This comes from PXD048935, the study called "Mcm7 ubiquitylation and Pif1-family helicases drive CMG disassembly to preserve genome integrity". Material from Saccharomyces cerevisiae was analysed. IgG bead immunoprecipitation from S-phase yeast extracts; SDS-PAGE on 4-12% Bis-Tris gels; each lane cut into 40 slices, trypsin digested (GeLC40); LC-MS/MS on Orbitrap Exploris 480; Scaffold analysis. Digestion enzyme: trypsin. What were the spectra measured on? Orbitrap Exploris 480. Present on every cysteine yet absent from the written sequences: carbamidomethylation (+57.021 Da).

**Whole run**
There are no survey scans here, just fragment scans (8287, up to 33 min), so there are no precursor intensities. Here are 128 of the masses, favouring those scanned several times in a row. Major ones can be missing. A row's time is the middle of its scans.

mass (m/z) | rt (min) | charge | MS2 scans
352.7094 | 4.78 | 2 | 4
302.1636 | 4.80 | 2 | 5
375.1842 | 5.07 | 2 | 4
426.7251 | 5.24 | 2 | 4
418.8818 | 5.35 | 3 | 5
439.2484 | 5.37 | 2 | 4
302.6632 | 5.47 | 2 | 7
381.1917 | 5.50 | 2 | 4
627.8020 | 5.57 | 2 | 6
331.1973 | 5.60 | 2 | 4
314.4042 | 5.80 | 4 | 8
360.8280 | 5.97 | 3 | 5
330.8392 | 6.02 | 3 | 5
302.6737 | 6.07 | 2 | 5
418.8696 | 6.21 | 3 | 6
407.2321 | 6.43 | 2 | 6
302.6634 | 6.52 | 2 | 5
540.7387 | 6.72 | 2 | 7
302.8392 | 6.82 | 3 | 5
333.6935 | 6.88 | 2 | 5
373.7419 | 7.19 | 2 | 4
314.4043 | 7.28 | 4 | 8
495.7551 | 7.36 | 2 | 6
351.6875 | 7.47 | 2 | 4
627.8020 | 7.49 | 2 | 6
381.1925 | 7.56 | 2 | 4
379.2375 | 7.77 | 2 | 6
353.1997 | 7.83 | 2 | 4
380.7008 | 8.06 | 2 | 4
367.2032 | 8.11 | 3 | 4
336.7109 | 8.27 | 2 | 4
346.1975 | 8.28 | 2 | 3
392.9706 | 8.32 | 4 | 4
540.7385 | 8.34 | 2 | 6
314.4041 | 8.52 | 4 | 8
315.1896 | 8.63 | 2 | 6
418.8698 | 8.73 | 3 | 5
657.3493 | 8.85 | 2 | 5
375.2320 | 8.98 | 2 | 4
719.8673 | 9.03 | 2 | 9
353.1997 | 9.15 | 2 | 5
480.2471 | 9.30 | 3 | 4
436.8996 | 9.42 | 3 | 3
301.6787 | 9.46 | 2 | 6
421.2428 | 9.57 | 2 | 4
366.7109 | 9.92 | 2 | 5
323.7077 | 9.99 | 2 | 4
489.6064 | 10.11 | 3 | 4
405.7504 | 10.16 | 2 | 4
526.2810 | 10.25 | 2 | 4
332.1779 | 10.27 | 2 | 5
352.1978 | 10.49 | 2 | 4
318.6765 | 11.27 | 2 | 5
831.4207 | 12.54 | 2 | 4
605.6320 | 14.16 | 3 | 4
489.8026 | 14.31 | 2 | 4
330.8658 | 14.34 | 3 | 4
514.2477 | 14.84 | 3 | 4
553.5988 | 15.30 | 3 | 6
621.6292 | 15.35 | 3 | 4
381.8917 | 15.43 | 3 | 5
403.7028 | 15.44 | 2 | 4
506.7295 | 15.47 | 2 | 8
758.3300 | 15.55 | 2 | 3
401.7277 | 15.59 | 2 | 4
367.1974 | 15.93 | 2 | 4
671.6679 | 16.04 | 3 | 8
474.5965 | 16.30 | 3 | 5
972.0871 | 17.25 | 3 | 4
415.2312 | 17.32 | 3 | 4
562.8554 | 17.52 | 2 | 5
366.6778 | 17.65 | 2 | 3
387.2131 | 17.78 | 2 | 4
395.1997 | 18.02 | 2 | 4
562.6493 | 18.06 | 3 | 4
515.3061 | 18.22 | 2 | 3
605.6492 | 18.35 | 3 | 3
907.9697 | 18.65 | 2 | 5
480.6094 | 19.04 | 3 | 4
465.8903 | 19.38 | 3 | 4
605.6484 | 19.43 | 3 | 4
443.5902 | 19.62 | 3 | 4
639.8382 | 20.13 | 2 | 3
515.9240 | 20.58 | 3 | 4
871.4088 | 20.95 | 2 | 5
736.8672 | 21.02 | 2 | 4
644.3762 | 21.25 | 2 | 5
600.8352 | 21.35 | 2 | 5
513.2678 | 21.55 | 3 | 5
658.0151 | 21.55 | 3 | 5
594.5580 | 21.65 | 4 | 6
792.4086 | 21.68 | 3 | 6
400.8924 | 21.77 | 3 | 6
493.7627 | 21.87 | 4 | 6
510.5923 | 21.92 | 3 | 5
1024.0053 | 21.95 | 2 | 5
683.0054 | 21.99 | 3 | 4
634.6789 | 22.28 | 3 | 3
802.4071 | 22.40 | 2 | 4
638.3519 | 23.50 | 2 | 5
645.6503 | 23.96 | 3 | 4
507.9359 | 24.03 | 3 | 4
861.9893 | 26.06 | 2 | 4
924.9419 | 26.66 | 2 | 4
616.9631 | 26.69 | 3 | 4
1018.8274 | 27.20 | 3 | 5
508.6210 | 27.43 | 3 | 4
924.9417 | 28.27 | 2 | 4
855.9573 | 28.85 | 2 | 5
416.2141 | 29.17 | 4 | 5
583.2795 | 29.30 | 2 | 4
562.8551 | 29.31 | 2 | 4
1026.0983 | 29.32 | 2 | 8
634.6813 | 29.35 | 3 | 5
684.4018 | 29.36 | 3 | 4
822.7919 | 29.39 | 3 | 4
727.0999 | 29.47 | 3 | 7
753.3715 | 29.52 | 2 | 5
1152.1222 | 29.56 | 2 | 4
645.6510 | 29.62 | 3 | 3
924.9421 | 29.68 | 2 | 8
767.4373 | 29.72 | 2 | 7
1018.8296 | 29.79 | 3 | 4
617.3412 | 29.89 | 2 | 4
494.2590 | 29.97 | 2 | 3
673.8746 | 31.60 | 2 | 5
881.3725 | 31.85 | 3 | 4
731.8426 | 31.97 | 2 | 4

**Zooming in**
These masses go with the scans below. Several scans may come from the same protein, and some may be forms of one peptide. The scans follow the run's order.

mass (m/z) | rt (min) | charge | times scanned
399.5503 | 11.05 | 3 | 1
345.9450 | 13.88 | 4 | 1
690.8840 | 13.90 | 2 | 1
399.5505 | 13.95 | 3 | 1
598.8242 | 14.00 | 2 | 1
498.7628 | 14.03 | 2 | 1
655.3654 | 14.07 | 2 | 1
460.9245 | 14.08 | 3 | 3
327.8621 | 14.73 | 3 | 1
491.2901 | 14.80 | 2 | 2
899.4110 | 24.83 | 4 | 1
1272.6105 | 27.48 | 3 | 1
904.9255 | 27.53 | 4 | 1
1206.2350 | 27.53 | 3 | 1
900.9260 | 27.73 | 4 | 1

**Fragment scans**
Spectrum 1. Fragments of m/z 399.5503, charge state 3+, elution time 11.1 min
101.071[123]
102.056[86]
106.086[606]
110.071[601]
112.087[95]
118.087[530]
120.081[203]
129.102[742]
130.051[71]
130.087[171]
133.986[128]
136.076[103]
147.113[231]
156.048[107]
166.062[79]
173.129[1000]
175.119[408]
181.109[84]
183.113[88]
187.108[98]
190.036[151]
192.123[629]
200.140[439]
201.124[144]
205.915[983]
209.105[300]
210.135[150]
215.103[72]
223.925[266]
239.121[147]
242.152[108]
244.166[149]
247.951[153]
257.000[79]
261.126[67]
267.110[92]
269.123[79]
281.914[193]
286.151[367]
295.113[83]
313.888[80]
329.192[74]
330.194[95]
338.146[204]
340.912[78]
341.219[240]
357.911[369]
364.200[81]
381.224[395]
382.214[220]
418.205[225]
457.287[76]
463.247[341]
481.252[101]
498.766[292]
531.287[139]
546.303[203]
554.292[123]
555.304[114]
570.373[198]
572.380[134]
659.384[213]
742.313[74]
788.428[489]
Top hit: SLAHELKQDR, probability 99%
From: DNA polymerase alpha-binding protein (CTF4, Q01454)
Marked peaks: 101.071 is imm(Q) | 102.056 is imm(E) | 110.071 is imm(H) | 112.087 is imm(R-NH3) | 173.129 is a2 | 175.119 is y1 | 183.113 is b2-H2O | 201.124 is b2 | 244.166 is a3 | 330.194 is y5++ | 338.146 is AHE internal | 381.224 is b7-H2O++ | 418.205 is y3 | 463.247 is y7++ | 498.766 is y8++ | 546.303 is y4 | 555.304 is y9++ | 659.384 is y5 | 788.428 is y6

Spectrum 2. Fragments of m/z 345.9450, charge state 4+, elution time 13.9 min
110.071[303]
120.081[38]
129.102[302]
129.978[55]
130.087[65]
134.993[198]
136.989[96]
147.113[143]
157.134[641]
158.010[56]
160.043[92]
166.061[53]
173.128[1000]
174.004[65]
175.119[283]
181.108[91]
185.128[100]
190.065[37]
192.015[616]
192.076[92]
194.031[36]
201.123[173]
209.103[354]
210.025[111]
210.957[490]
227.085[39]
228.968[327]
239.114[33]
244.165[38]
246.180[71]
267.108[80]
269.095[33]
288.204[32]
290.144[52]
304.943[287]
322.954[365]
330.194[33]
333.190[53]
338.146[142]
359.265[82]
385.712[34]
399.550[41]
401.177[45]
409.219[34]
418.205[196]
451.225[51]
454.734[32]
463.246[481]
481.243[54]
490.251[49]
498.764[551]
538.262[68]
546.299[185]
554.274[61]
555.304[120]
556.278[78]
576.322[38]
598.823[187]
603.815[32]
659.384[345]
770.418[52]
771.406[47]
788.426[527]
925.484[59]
Relative to scan 1, the neutral mass is about 184.12 Da heavier. The peaks in common include scan 1's y3, y4, y5, y5++, y6, y7++, y8++ and y9++.
Top hit: ALSLAHELKQDR, probability 99%
From: DNA polymerase alpha-binding protein (CTF4, Q01454)
Marked peaks: 110.071 is imm(H) | 157.134 is a2 | 173.128 is LS-CO internal | 175.119 is y1 | 181.108 is AH-CO internal | 185.128 is b2 | 201.123 is LS internal | 209.103 is AH internal | 239.114 is HE-CO internal | 244.165 is a3 | 267.108 is HE internal | 290.144 is y2 | 330.194 is y5++ | 338.146 is AHE internal | 385.712 is y6-H2O++ | 399.550 is y10+++ | 401.177 is y3-NH3 | 409.219 is SLAH internal | 418.205 is y3 | 454.734 is y7-NH3++ | 463.246 is y7++ | 490.251 is y8-NH3++ | 498.764 is y8++ | 546.299 is y4 | 555.304 is y9++ | 598.823 is y10++ | 659.384 is y5 | 770.418 is y6-H2O | 771.406 is y6-NH3 | 788.426 is y6 | 925.484 is y7

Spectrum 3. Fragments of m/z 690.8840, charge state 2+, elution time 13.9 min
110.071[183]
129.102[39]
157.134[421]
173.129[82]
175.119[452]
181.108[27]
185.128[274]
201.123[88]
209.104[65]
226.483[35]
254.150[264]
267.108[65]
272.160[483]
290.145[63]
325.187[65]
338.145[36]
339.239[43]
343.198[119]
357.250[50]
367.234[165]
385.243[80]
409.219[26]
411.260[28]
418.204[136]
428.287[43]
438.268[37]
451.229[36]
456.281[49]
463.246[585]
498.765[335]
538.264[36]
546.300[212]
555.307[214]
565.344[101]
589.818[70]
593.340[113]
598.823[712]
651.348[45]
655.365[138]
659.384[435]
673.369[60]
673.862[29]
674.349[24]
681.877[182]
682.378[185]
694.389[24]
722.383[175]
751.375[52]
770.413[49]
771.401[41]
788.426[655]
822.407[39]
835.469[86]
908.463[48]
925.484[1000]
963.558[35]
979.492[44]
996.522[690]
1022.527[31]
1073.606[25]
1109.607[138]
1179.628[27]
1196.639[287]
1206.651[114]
The same neutral mass as scan 2, at another charge and at about the same time. Shared peaks include scan 2's y4, y5, y6, y7, y7++, y8++, y9++ and y10++.
Top hit: ALSLAHELKQDR, probability 99%
From: DNA polymerase alpha-binding protein (CTF4, Q01454)
Marked peaks: 110.071 is imm(H) | 157.134 is a2 | 173.129 is LS-CO internal | 175.119 is y1 | 181.108 is AH-CO internal | 185.128 is b2 | 201.123 is LS internal | 209.104 is AH internal | 254.150 is b3-H2O | 267.108 is HE internal | 272.160 is b3 | 290.145 is y2 | 338.145 is AHE internal | 357.250 is a4 | 367.234 is b4-H2O | 385.243 is b4 | 409.219 is SLAH internal | 418.204 is y3 | 428.287 is a5 | 438.268 is b5-H2O | 451.229 is LAHE internal | 456.281 is b5 | 463.246 is y7++ | 498.765 is y8++ | 546.300 is y4 | 555.307 is y9++ | 565.344 is a6 | 589.818 is y10-H2O++ | 593.340 is b6 | 598.823 is y10++ | 655.365 is y11++ | 659.384 is y5 | 681.877 is p-H2O++ | 682.378 is p-H2O++ 13C | 694.389 is a7 | 722.383 is b7 | 770.413 is y6-H2O | 771.401 is y6-NH3 | 788.426 is y6 | 835.469 is b8 | 908.463 is y7-NH3 | 925.484 is y7 | 963.558 is b9 | 979.492 is y8-NH3 | 996.522 is y8 | 1073.606 is b10-H2O | 1109.607 is y9 | 1196.639 is y10 | 1206.651 is b11

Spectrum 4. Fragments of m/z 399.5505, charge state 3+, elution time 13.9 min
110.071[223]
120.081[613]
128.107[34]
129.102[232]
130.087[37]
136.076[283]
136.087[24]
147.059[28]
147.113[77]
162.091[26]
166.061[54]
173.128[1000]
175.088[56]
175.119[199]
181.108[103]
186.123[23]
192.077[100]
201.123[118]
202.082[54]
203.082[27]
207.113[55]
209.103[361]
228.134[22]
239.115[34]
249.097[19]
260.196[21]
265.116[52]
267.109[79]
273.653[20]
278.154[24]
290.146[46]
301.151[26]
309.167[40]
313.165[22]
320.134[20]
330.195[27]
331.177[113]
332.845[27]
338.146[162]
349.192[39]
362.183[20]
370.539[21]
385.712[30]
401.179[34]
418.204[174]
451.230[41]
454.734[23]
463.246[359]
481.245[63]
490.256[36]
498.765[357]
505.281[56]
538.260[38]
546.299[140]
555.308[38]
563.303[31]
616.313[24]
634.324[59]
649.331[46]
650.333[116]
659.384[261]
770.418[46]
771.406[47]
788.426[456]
Same precursor as scan 1, but 3 min later. The peaks in common include scan 1's y3, y4, y5, y5++, y6, y7++, y8++ and y9++.
Top hit: SLAHELKQDR, probability 99%
From: DNA polymerase alpha-binding protein (CTF4, Q01454)
Marked peaks: 110.071 is imm(H) | 173.128 is a2 | 175.119 is y1 | 181.108 is AH-CO internal | 201.123 is b2 | 209.103 is AH internal | 239.115 is HE-CO internal | 249.097 is HE-H2O internal | 267.109 is HE internal | 273.653 is y4++ | 290.146 is y2 | 309.167 is y7+++ | 320.134 is AHE-H2O internal | 330.195 is y5++ | 332.845 is y8+++ | 338.146 is AHE internal | 370.539 is y9+++ | 385.712 is y6-H2O++ | 401.179 is y3-NH3 | 418.204 is y3 | 451.230 is LAHE internal | 454.734 is y7-NH3++ | 463.246 is y7++ | 490.256 is y8-NH3++ | 498.765 is y8++ | 538.260 is b5 | 546.299 is y4 | 555.308 is y9++ | 659.384 is y5 | 770.418 is y6-H2O | 771.406 is y6-NH3 | 788.426 is y6

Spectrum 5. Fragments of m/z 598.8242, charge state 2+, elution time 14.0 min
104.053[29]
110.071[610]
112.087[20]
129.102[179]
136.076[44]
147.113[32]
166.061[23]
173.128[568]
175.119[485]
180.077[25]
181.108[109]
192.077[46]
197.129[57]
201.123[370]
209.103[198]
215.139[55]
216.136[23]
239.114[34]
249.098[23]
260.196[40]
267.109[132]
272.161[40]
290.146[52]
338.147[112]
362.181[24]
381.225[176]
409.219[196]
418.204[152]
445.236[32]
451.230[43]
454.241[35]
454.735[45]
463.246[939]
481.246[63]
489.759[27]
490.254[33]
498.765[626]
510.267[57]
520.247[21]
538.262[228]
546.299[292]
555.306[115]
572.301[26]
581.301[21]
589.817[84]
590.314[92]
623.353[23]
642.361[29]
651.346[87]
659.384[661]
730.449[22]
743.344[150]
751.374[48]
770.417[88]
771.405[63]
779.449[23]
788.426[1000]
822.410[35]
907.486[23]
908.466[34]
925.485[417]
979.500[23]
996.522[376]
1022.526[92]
Same neutral mass as scan 4, in a different charge state and at about the same time. Recurring here: scan 4's y2, y3, y4, y5, y6, y7++, y8++ and y9++.
Top hit: SLAHELKQDR, probability 99%
From: DNA polymerase alpha-binding protein (CTF4, Q01454)
Marked peaks: 110.071 is imm(H) | 112.087 is imm(R-NH3) | 173.128 is a2 | 175.119 is y1 | 181.108 is AH-CO internal | 201.123 is b2 | 209.103 is AH internal | 239.114 is HE-CO internal | 249.098 is HE-H2O internal | 267.109 is HE internal | 272.161 is b3 | 290.146 is y2 | 338.147 is AHE internal | 381.225 is a4 | 409.219 is b4 | 418.204 is y3 | 451.230 is LAHE internal | 454.241 is y7-H2O++ | 454.735 is y7-NH3++ | 463.246 is y7++ | 489.759 is y8-H2O++ | 490.254 is y8-NH3++ | 498.765 is y8++ | 510.267 is a5 | 520.247 is b5-H2O | 538.262 is b5 | 546.299 is y4 | 555.306 is y9++ | 589.817 is p-H2O++ | 590.314 is p-NH3++ | 623.353 is a6 | 642.361 is y5-NH3 | 651.346 is b6 | 659.384 is y5 | 770.417 is y6-H2O | 771.405 is y6-NH3 | 779.449 is b7 | 788.426 is y6 | 908.466 is y7-NH3 | 925.485 is y7 | 979.500 is y8-NH3 | 996.522 is y8 | 1022.526 is b9

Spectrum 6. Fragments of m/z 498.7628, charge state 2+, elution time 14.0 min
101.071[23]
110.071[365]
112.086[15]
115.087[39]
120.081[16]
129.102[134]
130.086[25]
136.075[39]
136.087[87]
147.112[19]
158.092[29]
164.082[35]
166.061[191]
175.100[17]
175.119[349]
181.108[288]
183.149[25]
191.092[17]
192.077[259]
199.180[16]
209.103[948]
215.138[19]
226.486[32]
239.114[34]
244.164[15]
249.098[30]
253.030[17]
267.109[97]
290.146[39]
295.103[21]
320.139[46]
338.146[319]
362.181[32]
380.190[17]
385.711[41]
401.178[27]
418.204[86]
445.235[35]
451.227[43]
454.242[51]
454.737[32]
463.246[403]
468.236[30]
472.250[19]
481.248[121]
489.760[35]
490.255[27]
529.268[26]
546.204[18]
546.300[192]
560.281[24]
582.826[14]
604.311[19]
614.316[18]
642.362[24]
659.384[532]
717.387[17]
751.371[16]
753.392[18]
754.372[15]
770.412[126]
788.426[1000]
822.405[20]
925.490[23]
Against scan 1, the neutral mass is about 200.12 Da lighter. Recurring here: that scan's y1, y3, y4, y5, y6 and y7++.
Top hit: AHELKQDR, probability 99%
From: DNA polymerase alpha-binding protein (CTF4, Q01454)
Marked peaks: 101.071 is imm(Q) | 110.071 is imm(H) | 112.086 is imm(R-NH3) | 158.092 is y1-NH3 | 175.119 is y1 | 181.108 is a2 | 191.092 is b2-H2O | 209.103 is b2 | 239.114 is HE-CO internal | 249.098 is HE-H2O internal | 267.109 is HE internal | 290.146 is y2 | 320.139 is b3-H2O | 338.146 is b3 | 362.181 is HEL-H2O internal | 380.190 is HEL internal | 385.711 is y6-H2O++ | 401.178 is y3-NH3 | 418.204 is y3 | 451.227 is b4 | 454.242 is y7-H2O++ | 454.737 is y7-NH3++ | 463.246 is y7++ | 489.760 is p-H2O++ | 490.255 is p-NH3++ | 529.268 is y4-NH3 | 546.300 is y4 | 642.362 is y5-NH3 | 659.384 is y5 | 770.412 is y6-H2O | 788.426 is y6 | 822.405 is b7 | 925.490 is y7

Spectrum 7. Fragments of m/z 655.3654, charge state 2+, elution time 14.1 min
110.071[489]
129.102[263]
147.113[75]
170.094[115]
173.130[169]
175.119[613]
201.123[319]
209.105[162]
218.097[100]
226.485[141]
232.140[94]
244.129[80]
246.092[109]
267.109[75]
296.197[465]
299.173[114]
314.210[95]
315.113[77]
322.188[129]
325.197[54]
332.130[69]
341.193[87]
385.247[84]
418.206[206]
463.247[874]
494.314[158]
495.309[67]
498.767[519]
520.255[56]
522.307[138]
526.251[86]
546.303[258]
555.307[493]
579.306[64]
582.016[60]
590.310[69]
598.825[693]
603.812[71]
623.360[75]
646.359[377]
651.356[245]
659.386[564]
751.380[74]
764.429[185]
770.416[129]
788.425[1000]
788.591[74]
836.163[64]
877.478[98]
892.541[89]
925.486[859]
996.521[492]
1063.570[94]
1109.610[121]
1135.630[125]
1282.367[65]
Relative to scan 2, the neutral mass is about 71.03 Da lighter. Recurring here: that scan's y4, y5, y6, y7, y7++, y8++, y9++ and y10++.
Top hit: LSLAHELKQDR, probability 99%
From: DNA polymerase alpha-binding protein (CTF4, Q01454)
Marked peaks: 110.071 is imm(H) | 173.130 is a2 | 175.119 is y1 | 201.123 is b2 | 209.105 is AH internal | 267.109 is HE internal | 296.197 is b3-H2O | 314.210 is b3 | 322.188 is LAH internal | 385.247 is b4 | 418.206 is y3 | 463.247 is y7++ | 494.314 is a5 | 498.767 is y8++ | 522.307 is b5 | 546.303 is y4 | 555.307 is y9++ | 590.310 is y10-NH3++ | 598.825 is y10++ | 646.359 is p-H2O++ | 651.356 is b6 | 659.386 is y5 | 764.429 is b7 | 770.416 is y6-H2O | 788.425 is y6 | 892.541 is b8 | 925.486 is y7 | 996.521 is y8 | 1109.610 is y9 | 1135.630 is b10

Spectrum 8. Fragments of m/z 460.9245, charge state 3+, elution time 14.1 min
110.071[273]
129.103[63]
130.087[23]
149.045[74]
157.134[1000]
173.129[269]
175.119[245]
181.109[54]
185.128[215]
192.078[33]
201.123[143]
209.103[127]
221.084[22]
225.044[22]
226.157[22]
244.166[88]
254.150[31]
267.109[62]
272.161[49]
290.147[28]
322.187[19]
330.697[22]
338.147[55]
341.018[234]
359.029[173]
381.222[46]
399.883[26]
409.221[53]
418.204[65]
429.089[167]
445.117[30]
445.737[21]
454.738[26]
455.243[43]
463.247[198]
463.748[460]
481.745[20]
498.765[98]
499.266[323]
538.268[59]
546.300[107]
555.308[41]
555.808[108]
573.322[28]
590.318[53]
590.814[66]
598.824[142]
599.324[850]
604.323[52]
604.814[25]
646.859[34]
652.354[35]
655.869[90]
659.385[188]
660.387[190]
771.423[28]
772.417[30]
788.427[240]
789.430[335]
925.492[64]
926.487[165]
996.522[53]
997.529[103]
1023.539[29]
Same neutral mass as scan 2, in a different charge state and at about the same time. Shared peaks include that scan's y4, y5, y6, y7, y7++, y8++, y9++ and y10++.
Top hit: ALSLAHELKQDR, probability 99%
From: DNA polymerase alpha-binding protein (CTF4, Q01454)
Marked peaks: 110.071 is imm(H) | 157.134 is a2 | 173.129 is LS-CO internal | 175.119 is y1 | 181.109 is AH-CO internal | 185.128 is b2 | 201.123 is LS internal | 209.103 is AH internal | 244.166 is a3 | 254.150 is b3-H2O | 267.109 is HE internal | 272.161 is b3 | 290.147 is y2 | 322.187 is LAH internal | 338.147 is AHE internal | 409.221 is SLAH internal | 418.204 is y3 | 454.738 is y7-NH3++ | 463.247 is y7++ | 498.765 is y8++ | 546.300 is y4 | 555.308 is y9++ | 598.824 is y10++ | 646.859 is y11-NH3++ | 659.385 is y5 | 788.427 is y6 | 925.492 is y7 | 996.522 is y8

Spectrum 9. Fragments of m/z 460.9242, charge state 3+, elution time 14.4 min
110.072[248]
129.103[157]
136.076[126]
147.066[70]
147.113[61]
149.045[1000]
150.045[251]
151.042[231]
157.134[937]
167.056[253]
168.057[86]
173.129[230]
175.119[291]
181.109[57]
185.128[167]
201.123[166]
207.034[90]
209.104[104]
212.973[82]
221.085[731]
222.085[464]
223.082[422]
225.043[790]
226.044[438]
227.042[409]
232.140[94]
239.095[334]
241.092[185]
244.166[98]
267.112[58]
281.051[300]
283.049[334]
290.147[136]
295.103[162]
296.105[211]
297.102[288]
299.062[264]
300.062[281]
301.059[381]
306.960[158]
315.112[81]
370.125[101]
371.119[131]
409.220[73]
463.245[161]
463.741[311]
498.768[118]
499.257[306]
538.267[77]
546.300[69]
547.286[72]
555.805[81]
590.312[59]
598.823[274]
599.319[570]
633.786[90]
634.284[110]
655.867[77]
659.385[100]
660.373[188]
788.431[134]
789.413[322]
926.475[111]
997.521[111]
The same neutral mass as scan 2, in a different charge state. The peaks in common include scan 2's y1, y2, y4, y5, y6, y7++, y8++ and y10++.
Top hit: ALSLAHELKQDR, probability 99%
From: DNA polymerase alpha-binding protein (CTF4, Q01454)
Marked peaks: 110.072 is imm(H) | 157.134 is a2 | 175.119 is y1 | 185.128 is b2 | 244.166 is a3 | 290.147 is y2 | 463.245 is y7++ | 498.768 is y8++ | 546.300 is y4 | 590.312 is y10-NH3++ | 598.823 is y10++ | 659.385 is y5 | 788.431 is y6

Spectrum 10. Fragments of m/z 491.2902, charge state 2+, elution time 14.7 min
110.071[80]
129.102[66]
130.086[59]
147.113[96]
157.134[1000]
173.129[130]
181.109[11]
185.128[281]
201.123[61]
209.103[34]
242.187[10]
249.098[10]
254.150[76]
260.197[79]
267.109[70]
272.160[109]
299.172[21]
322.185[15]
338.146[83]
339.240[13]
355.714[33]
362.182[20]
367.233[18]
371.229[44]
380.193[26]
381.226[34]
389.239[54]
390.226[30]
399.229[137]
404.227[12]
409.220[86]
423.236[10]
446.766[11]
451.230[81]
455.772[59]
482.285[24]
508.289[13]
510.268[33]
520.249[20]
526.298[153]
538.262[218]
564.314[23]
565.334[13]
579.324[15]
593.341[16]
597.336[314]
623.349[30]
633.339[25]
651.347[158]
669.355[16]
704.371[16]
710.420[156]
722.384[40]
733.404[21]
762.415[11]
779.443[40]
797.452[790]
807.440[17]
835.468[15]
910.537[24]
Against scan 9, the neutral mass is about 399.18 Da lighter. The peaks in common include scan 9's b2. Shifted by that mass, divided by the ion's charge: scan 9's y4 to 147.113 (y1 here), y5 to 260.197 (y2 here), y6 to 389.239 (y3 here), y8++ to 299.172 (y5++ here), y10++ to 399.229 (y7++ here).
Top hit: ALSLAHELK, probability 99%
From: DNA polymerase alpha-binding protein (CTF4, Q01454)
Marked peaks: 110.071 is imm(H) | 129.102 is y1-H2O | 130.086 is y1-NH3 | 147.113 is y1 | 157.134 is a2 | 173.129 is LS-CO internal | 181.109 is AH-CO internal | 185.128 is b2 | 201.123 is LS internal | 209.103 is AH internal | 242.187 is y2-H2O | 249.098 is HE-H2O internal | 254.150 is b3-H2O | 260.197 is y2 | 267.109 is HE internal | 272.160 is b3 | 299.172 is y5++ | 322.185 is LAH internal | 338.146 is AHE internal | 355.714 is y6++ | 362.182 is HEL-H2O internal | 367.233 is b4-H2O | 371.229 is y3-H2O | 380.193 is HEL internal | 389.239 is y3 | 390.226 is y7-H2O++ | 399.229 is y7++ | 409.220 is SLAH internal | 446.766 is y8-H2O++ | 451.230 is LAHE internal | 455.772 is y8++ | 482.285 is p-H2O++ | 508.289 is y4-H2O | 526.298 is y4 | 579.324 is y5-H2O | 593.341 is b6 | 597.336 is y5 | 704.371 is b7-H2O | 710.420 is y6 | 722.384 is b7 | 779.443 is y7-H2O | 797.452 is y7 | 835.468 is b8 | 910.537 is y8

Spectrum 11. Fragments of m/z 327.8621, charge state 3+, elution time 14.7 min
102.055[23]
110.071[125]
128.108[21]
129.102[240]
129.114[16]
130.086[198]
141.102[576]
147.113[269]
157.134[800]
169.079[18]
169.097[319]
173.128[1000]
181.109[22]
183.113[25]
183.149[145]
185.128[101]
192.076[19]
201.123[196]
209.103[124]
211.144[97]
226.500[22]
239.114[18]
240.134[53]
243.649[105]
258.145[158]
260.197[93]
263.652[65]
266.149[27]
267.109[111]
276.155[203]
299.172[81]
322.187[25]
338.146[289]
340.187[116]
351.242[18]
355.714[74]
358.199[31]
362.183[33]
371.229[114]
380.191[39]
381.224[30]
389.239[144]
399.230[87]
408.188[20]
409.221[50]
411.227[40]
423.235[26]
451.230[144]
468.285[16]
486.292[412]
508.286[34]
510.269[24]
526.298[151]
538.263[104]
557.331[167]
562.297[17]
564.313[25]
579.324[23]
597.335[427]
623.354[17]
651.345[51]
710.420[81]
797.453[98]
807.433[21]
The same neutral mass as scan 10, in a different charge state and at about the same time. The peaks in common include scan 10's y3, y4, y5, y5++, y6, y6++, y7 and y7++.
Top hit: ALSLAHELK, probability 99%
From: DNA polymerase alpha-binding protein (CTF4, Q01454)
Marked peaks: 102.055 is imm(E) | 110.071 is imm(H) | 129.102 is y1-H2O | 130.086 is y1-NH3 | 147.113 is y1 | 157.134 is a2 | 185.128 is b2 | 260.197 is y2 | 263.652 is y4++ | 299.172 is y5++ | 322.187 is p-NH3+++ | 338.146 is AHE internal | 355.714 is y6++ | 362.183 is HEL-H2O internal | 371.229 is y3-H2O | 380.191 is HEL internal | 389.239 is y3 | 399.230 is y7++ | 409.221 is SLAH internal | 451.230 is LAHE internal | 508.286 is y4-H2O | 526.298 is y4 | 579.324 is y5-H2O | 597.335 is y5 | 710.420 is y6 | 797.453 is y7

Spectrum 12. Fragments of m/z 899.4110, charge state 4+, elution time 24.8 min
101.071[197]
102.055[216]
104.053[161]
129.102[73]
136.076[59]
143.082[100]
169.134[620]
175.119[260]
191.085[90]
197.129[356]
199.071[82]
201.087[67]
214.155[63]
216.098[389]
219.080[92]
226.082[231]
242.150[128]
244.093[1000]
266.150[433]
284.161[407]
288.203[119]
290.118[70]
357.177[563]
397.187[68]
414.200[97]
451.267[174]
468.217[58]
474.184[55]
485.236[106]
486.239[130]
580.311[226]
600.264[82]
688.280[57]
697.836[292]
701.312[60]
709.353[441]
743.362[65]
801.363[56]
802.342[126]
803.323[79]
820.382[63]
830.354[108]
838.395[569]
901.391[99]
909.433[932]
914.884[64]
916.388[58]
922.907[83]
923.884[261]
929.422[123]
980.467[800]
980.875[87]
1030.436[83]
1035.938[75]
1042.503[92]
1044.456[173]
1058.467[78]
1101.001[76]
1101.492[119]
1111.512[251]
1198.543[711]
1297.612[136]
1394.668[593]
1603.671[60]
Top hit: NEIGADTEAEEGEEDKEIQIPVSMAAEEEYLR, probability 99%
From: DNA polymerase alpha-binding protein (CTF4, Q01454)
Marked peaks: 101.071 is imm(Q) | 102.055 is imm(E) | 104.053 is imm(M) | 136.076 is imm(Y) | 143.082 is AA internal | 169.134 is PV-CO internal | 175.119 is y1 | 191.085 is SM-CO internal | 197.129 is PV internal | 201.087 is EA internal | 214.155 is IQ-CO internal | 216.098 is a2 | 219.080 is SM internal | 226.082 is b2-H2O | 242.150 is IQ internal | 244.093 is b2 | 266.150 is PVS-H2O internal | 284.161 is PVS internal | 288.203 is y2 | 290.118 is SMA internal | 357.177 is b3 | 414.200 is b4 | 451.267 is y3 | 485.236 is b5 | 486.239 is PVSMA internal | 580.311 is y4 | 600.264 is b6 | 697.836 is y12++ | 701.312 is b7 | 709.353 is y5 | 820.382 is y6-H2O | 830.354 is b8 | 838.395 is y6 | 901.391 is b9 | 909.433 is y7 | 923.884 is b17++ | 980.467 is y8 | 1030.436 is b10 | 1035.938 is b19-NH3++ | 1044.456 is b19++ | 1101.001 is b20++ | 1111.512 is y9 | 1198.543 is y10 | 1297.612 is y11 | 1394.668 is y12

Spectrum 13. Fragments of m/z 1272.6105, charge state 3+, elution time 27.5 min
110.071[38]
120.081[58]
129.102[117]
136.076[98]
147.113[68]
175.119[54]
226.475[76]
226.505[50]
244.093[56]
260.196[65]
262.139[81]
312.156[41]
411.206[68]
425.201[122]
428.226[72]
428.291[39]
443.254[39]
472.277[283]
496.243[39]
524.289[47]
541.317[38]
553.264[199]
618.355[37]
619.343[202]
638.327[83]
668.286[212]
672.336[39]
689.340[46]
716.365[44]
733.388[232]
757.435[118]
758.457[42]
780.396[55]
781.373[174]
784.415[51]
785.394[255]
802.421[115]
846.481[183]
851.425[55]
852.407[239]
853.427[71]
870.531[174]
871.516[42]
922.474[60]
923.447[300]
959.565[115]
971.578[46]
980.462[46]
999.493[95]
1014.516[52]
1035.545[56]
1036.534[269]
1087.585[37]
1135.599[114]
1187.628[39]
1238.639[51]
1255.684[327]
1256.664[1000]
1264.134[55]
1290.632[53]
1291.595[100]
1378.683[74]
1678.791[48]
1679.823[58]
Top hit: SKVLSELLTDTLENDGEMYGNENEVLAALNGAYDK, probability 90%
From: DNA polymerase alpha-binding protein (CTF4, Q01454)
Marked peaks: 129.102 is y1-H2O | 136.076 is imm(Y) | 147.113 is y1 | 262.139 is y2 | 425.201 is y3 | 428.291 is b4 | 496.243 is y4 | 553.264 is y5 | 757.435 is b7 | 780.396 is y7 | 851.425 is y8 | 870.531 is b8 | 922.474 is y9 | 971.578 is b9 | 1035.545 is y10

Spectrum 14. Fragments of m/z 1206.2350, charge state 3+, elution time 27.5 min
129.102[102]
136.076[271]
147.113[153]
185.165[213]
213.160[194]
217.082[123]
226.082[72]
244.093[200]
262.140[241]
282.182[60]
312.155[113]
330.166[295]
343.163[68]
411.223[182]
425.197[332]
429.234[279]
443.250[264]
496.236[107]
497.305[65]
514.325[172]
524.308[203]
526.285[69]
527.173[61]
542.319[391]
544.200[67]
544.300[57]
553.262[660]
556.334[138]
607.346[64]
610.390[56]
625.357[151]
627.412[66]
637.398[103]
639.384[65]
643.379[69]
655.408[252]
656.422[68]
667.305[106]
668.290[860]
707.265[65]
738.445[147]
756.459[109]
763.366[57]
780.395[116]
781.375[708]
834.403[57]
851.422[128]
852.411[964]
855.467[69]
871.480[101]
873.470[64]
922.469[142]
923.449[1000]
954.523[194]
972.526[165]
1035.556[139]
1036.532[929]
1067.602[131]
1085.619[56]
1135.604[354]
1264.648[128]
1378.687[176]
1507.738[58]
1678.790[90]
Compared with scan 13, the neutral mass is about 199.13 Da lighter. The peaks in common include scan 13's y2, y3, y4, y5, y7, y8, y9 and y10.
Top hit: VLSELLTDTLENDGEM[Oxidation]YGNENEVLAALNGAYDK, probability 99%
From: DNA polymerase alpha-binding protein (CTF4, Q01454)
Marked peaks: 129.102 is y1-H2O | 136.076 is imm(Y) | 147.113 is y1 | 185.165 is a2 | 213.160 is b2 | 217.082 is SE internal | 226.082 is EN-H2O internal | 244.093 is EN internal | 262.140 is y2 | 282.182 is b3-H2O | 312.155 is LSE-H2O internal | 330.166 is LSE internal | 343.163 is NEV internal | 411.223 is b4-H2O | 425.197 is y3 | 429.234 is b4 | 443.250 is LSEL internal | 496.236 is y4 | 514.325 is a5 | 524.308 is b5-H2O | 542.319 is b5 | 553.262 is y5 | 627.412 is a6 | 637.398 is b6-H2O | 655.408 is b6 | 667.305 is y6 | 738.445 is b7-H2O | 756.459 is b7 | 763.366 is y7-NH3 | 780.395 is y7 | 834.403 is y8-NH3 | 851.422 is y8 | 871.480 is b8 | 922.469 is y9 | 954.523 is b9-H2O | 972.526 is b9 | 1035.556 is y10 | 1067.602 is b10-H2O | 1085.619 is b10

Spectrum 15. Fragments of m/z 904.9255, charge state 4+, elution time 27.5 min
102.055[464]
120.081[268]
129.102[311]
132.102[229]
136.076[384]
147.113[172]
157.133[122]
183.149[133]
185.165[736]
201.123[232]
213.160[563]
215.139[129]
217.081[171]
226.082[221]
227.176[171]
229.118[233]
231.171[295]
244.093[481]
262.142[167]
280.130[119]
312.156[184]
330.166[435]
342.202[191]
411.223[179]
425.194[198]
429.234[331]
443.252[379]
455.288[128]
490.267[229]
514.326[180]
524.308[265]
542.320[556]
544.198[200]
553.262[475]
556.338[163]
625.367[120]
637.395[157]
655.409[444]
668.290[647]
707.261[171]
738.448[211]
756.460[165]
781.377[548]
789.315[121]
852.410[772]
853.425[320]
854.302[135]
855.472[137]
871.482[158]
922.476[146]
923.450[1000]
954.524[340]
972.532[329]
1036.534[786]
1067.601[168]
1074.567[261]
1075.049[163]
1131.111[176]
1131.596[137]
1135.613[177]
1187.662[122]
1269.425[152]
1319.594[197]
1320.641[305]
The same neutral mass as scan 14, in a different charge state and at about the same time. Shared peaks include that scan's b6, b7, b8, b9, y1, y2, y5 and y9.
Top hit: VLSELLTDTLENDGEM[Oxidation]YGNENEVLAALNGAYDK, probability 90%
From: DNA polymerase alpha-binding protein (CTF4, Q01454)
Marked peaks: 102.055 is imm(E) | 129.102 is y1-H2O | 136.076 is imm(Y) | 147.113 is y1 | 185.165 is a2 | 213.160 is b2 | 262.142 is y2 | 312.156 is LSE-H2O internal | 330.166 is LSE internal | 342.202 is EVL internal | 411.223 is b4-H2O | 429.234 is b4 | 443.252 is LSEL internal | 514.326 is a5 | 524.308 is b5-H2O | 542.320 is b5 | 553.262 is y5 | 637.395 is b6-H2O | 655.409 is b6 | 738.448 is b7-H2O | 756.460 is b7 | 871.482 is b8 | 922.476 is y9 | 954.524 is b9-H2O | 972.532 is b9 | 1067.601 is b10-H2O

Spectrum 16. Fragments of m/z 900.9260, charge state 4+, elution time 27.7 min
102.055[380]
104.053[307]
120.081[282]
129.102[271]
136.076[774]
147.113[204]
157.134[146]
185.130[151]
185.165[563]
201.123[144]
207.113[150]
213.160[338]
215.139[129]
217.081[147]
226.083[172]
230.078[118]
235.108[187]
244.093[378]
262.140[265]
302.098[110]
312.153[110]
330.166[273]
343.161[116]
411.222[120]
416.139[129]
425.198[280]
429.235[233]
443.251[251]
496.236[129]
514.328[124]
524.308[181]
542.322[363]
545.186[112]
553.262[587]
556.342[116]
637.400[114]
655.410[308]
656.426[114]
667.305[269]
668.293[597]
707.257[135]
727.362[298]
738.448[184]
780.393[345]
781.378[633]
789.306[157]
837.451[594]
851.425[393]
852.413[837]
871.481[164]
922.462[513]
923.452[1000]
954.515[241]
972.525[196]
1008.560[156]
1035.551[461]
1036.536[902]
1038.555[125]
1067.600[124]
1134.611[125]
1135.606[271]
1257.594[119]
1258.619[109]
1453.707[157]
Compared with scan 15, this peptide measures about 16.00 Da lighter. Recurring here: scan 15's b5, b6, b8, b9, y1, y2, y5 and y9.
Top hit: VLSELLTDTLENDGEMYGNENEVLAALNGAYDK, probability 99%
From: DNA polymerase alpha-binding protein (CTF4, Q01454)
Marked peaks: 102.055 is imm(E) | 104.053 is imm(M) | 129.102 is y1-H2O | 136.076 is imm(Y) | 147.113 is y1 | 157.134 is LA-CO internal | 185.130 is LA internal | 185.165 is a2 | 201.123 is LS internal | 207.113 is AY-CO internal | 213.160 is b2 | 215.139 is LT internal | 217.081 is SE internal | 226.083 is EN-H2O internal | 230.078 is ND internal | 235.108 is AY internal | 244.093 is EN internal | 262.140 is y2 | 302.098 is DGE internal | 312.153 is LSE-H2O internal | 330.166 is LSE internal | 343.161 is NEV internal | 411.222 is b4-H2O | 416.139 is ENDG internal | 425.198 is y3 | 429.235 is b4 | 443.251 is LSEL internal | 496.236 is y4 | 524.308 is b5-H2O | 542.322 is b5 | 553.262 is y5 | 637.400 is b6-H2O | 655.410 is b6 | 667.305 is y6 | 738.448 is b7-H2O | 780.393 is y7 | 851.425 is y8 | 871.481 is b8 | 922.462 is y9 | 954.515 is b9-H2O | 972.525 is b9 | 1035.551 is y10 | 1067.600 is b10-H2O | 1134.611 is y11

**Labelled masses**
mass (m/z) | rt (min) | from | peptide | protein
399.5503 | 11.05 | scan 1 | SLAHELKQDR | CTF4
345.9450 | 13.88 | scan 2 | ALSLAHELKQDR | CTF4
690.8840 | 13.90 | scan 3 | ALSLAHELKQDR | CTF4
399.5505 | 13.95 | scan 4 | SLAHELKQDR | CTF4
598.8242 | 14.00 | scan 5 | SLAHELKQDR | CTF4
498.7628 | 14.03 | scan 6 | AHELKQDR | CTF4
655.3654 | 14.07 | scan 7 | LSLAHELKQDR | CTF4
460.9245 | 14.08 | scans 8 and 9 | ALSLAHELKQDR | CTF4
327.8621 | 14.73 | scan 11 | ALSLAHELK | CTF4
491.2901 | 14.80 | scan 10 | ALSLAHELK | CTF4
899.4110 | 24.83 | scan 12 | NEIGADTEAEEGEEDKEIQIPVSMAAEEEYLR | CTF4
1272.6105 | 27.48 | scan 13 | SKVLSELLTDTLENDGEMYGNENEVLAALNGAYDK | CTF4
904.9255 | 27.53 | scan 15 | VLSELLTDTLENDGEM[Oxidation]YGNENEVLAALNGAYDK | CTF4
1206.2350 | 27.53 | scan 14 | VLSELLTDTLENDGEM[Oxidation]YGNENEVLAALNGAYDK | CTF4
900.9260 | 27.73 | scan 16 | VLSELLTDTLENDGEMYGNENEVLAALNGAYDK | CTF4

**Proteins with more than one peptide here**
- Scans 1, 2, 3, 4, 5, 6, 7, 8, 9, 10, 11, 12, 13, 14, 15 and 16: 8 peptides of DNA polymerase alpha-binding protein (CTF4, Q01454). These scans cover residues 798-864 and 882-893 of its 927 residues.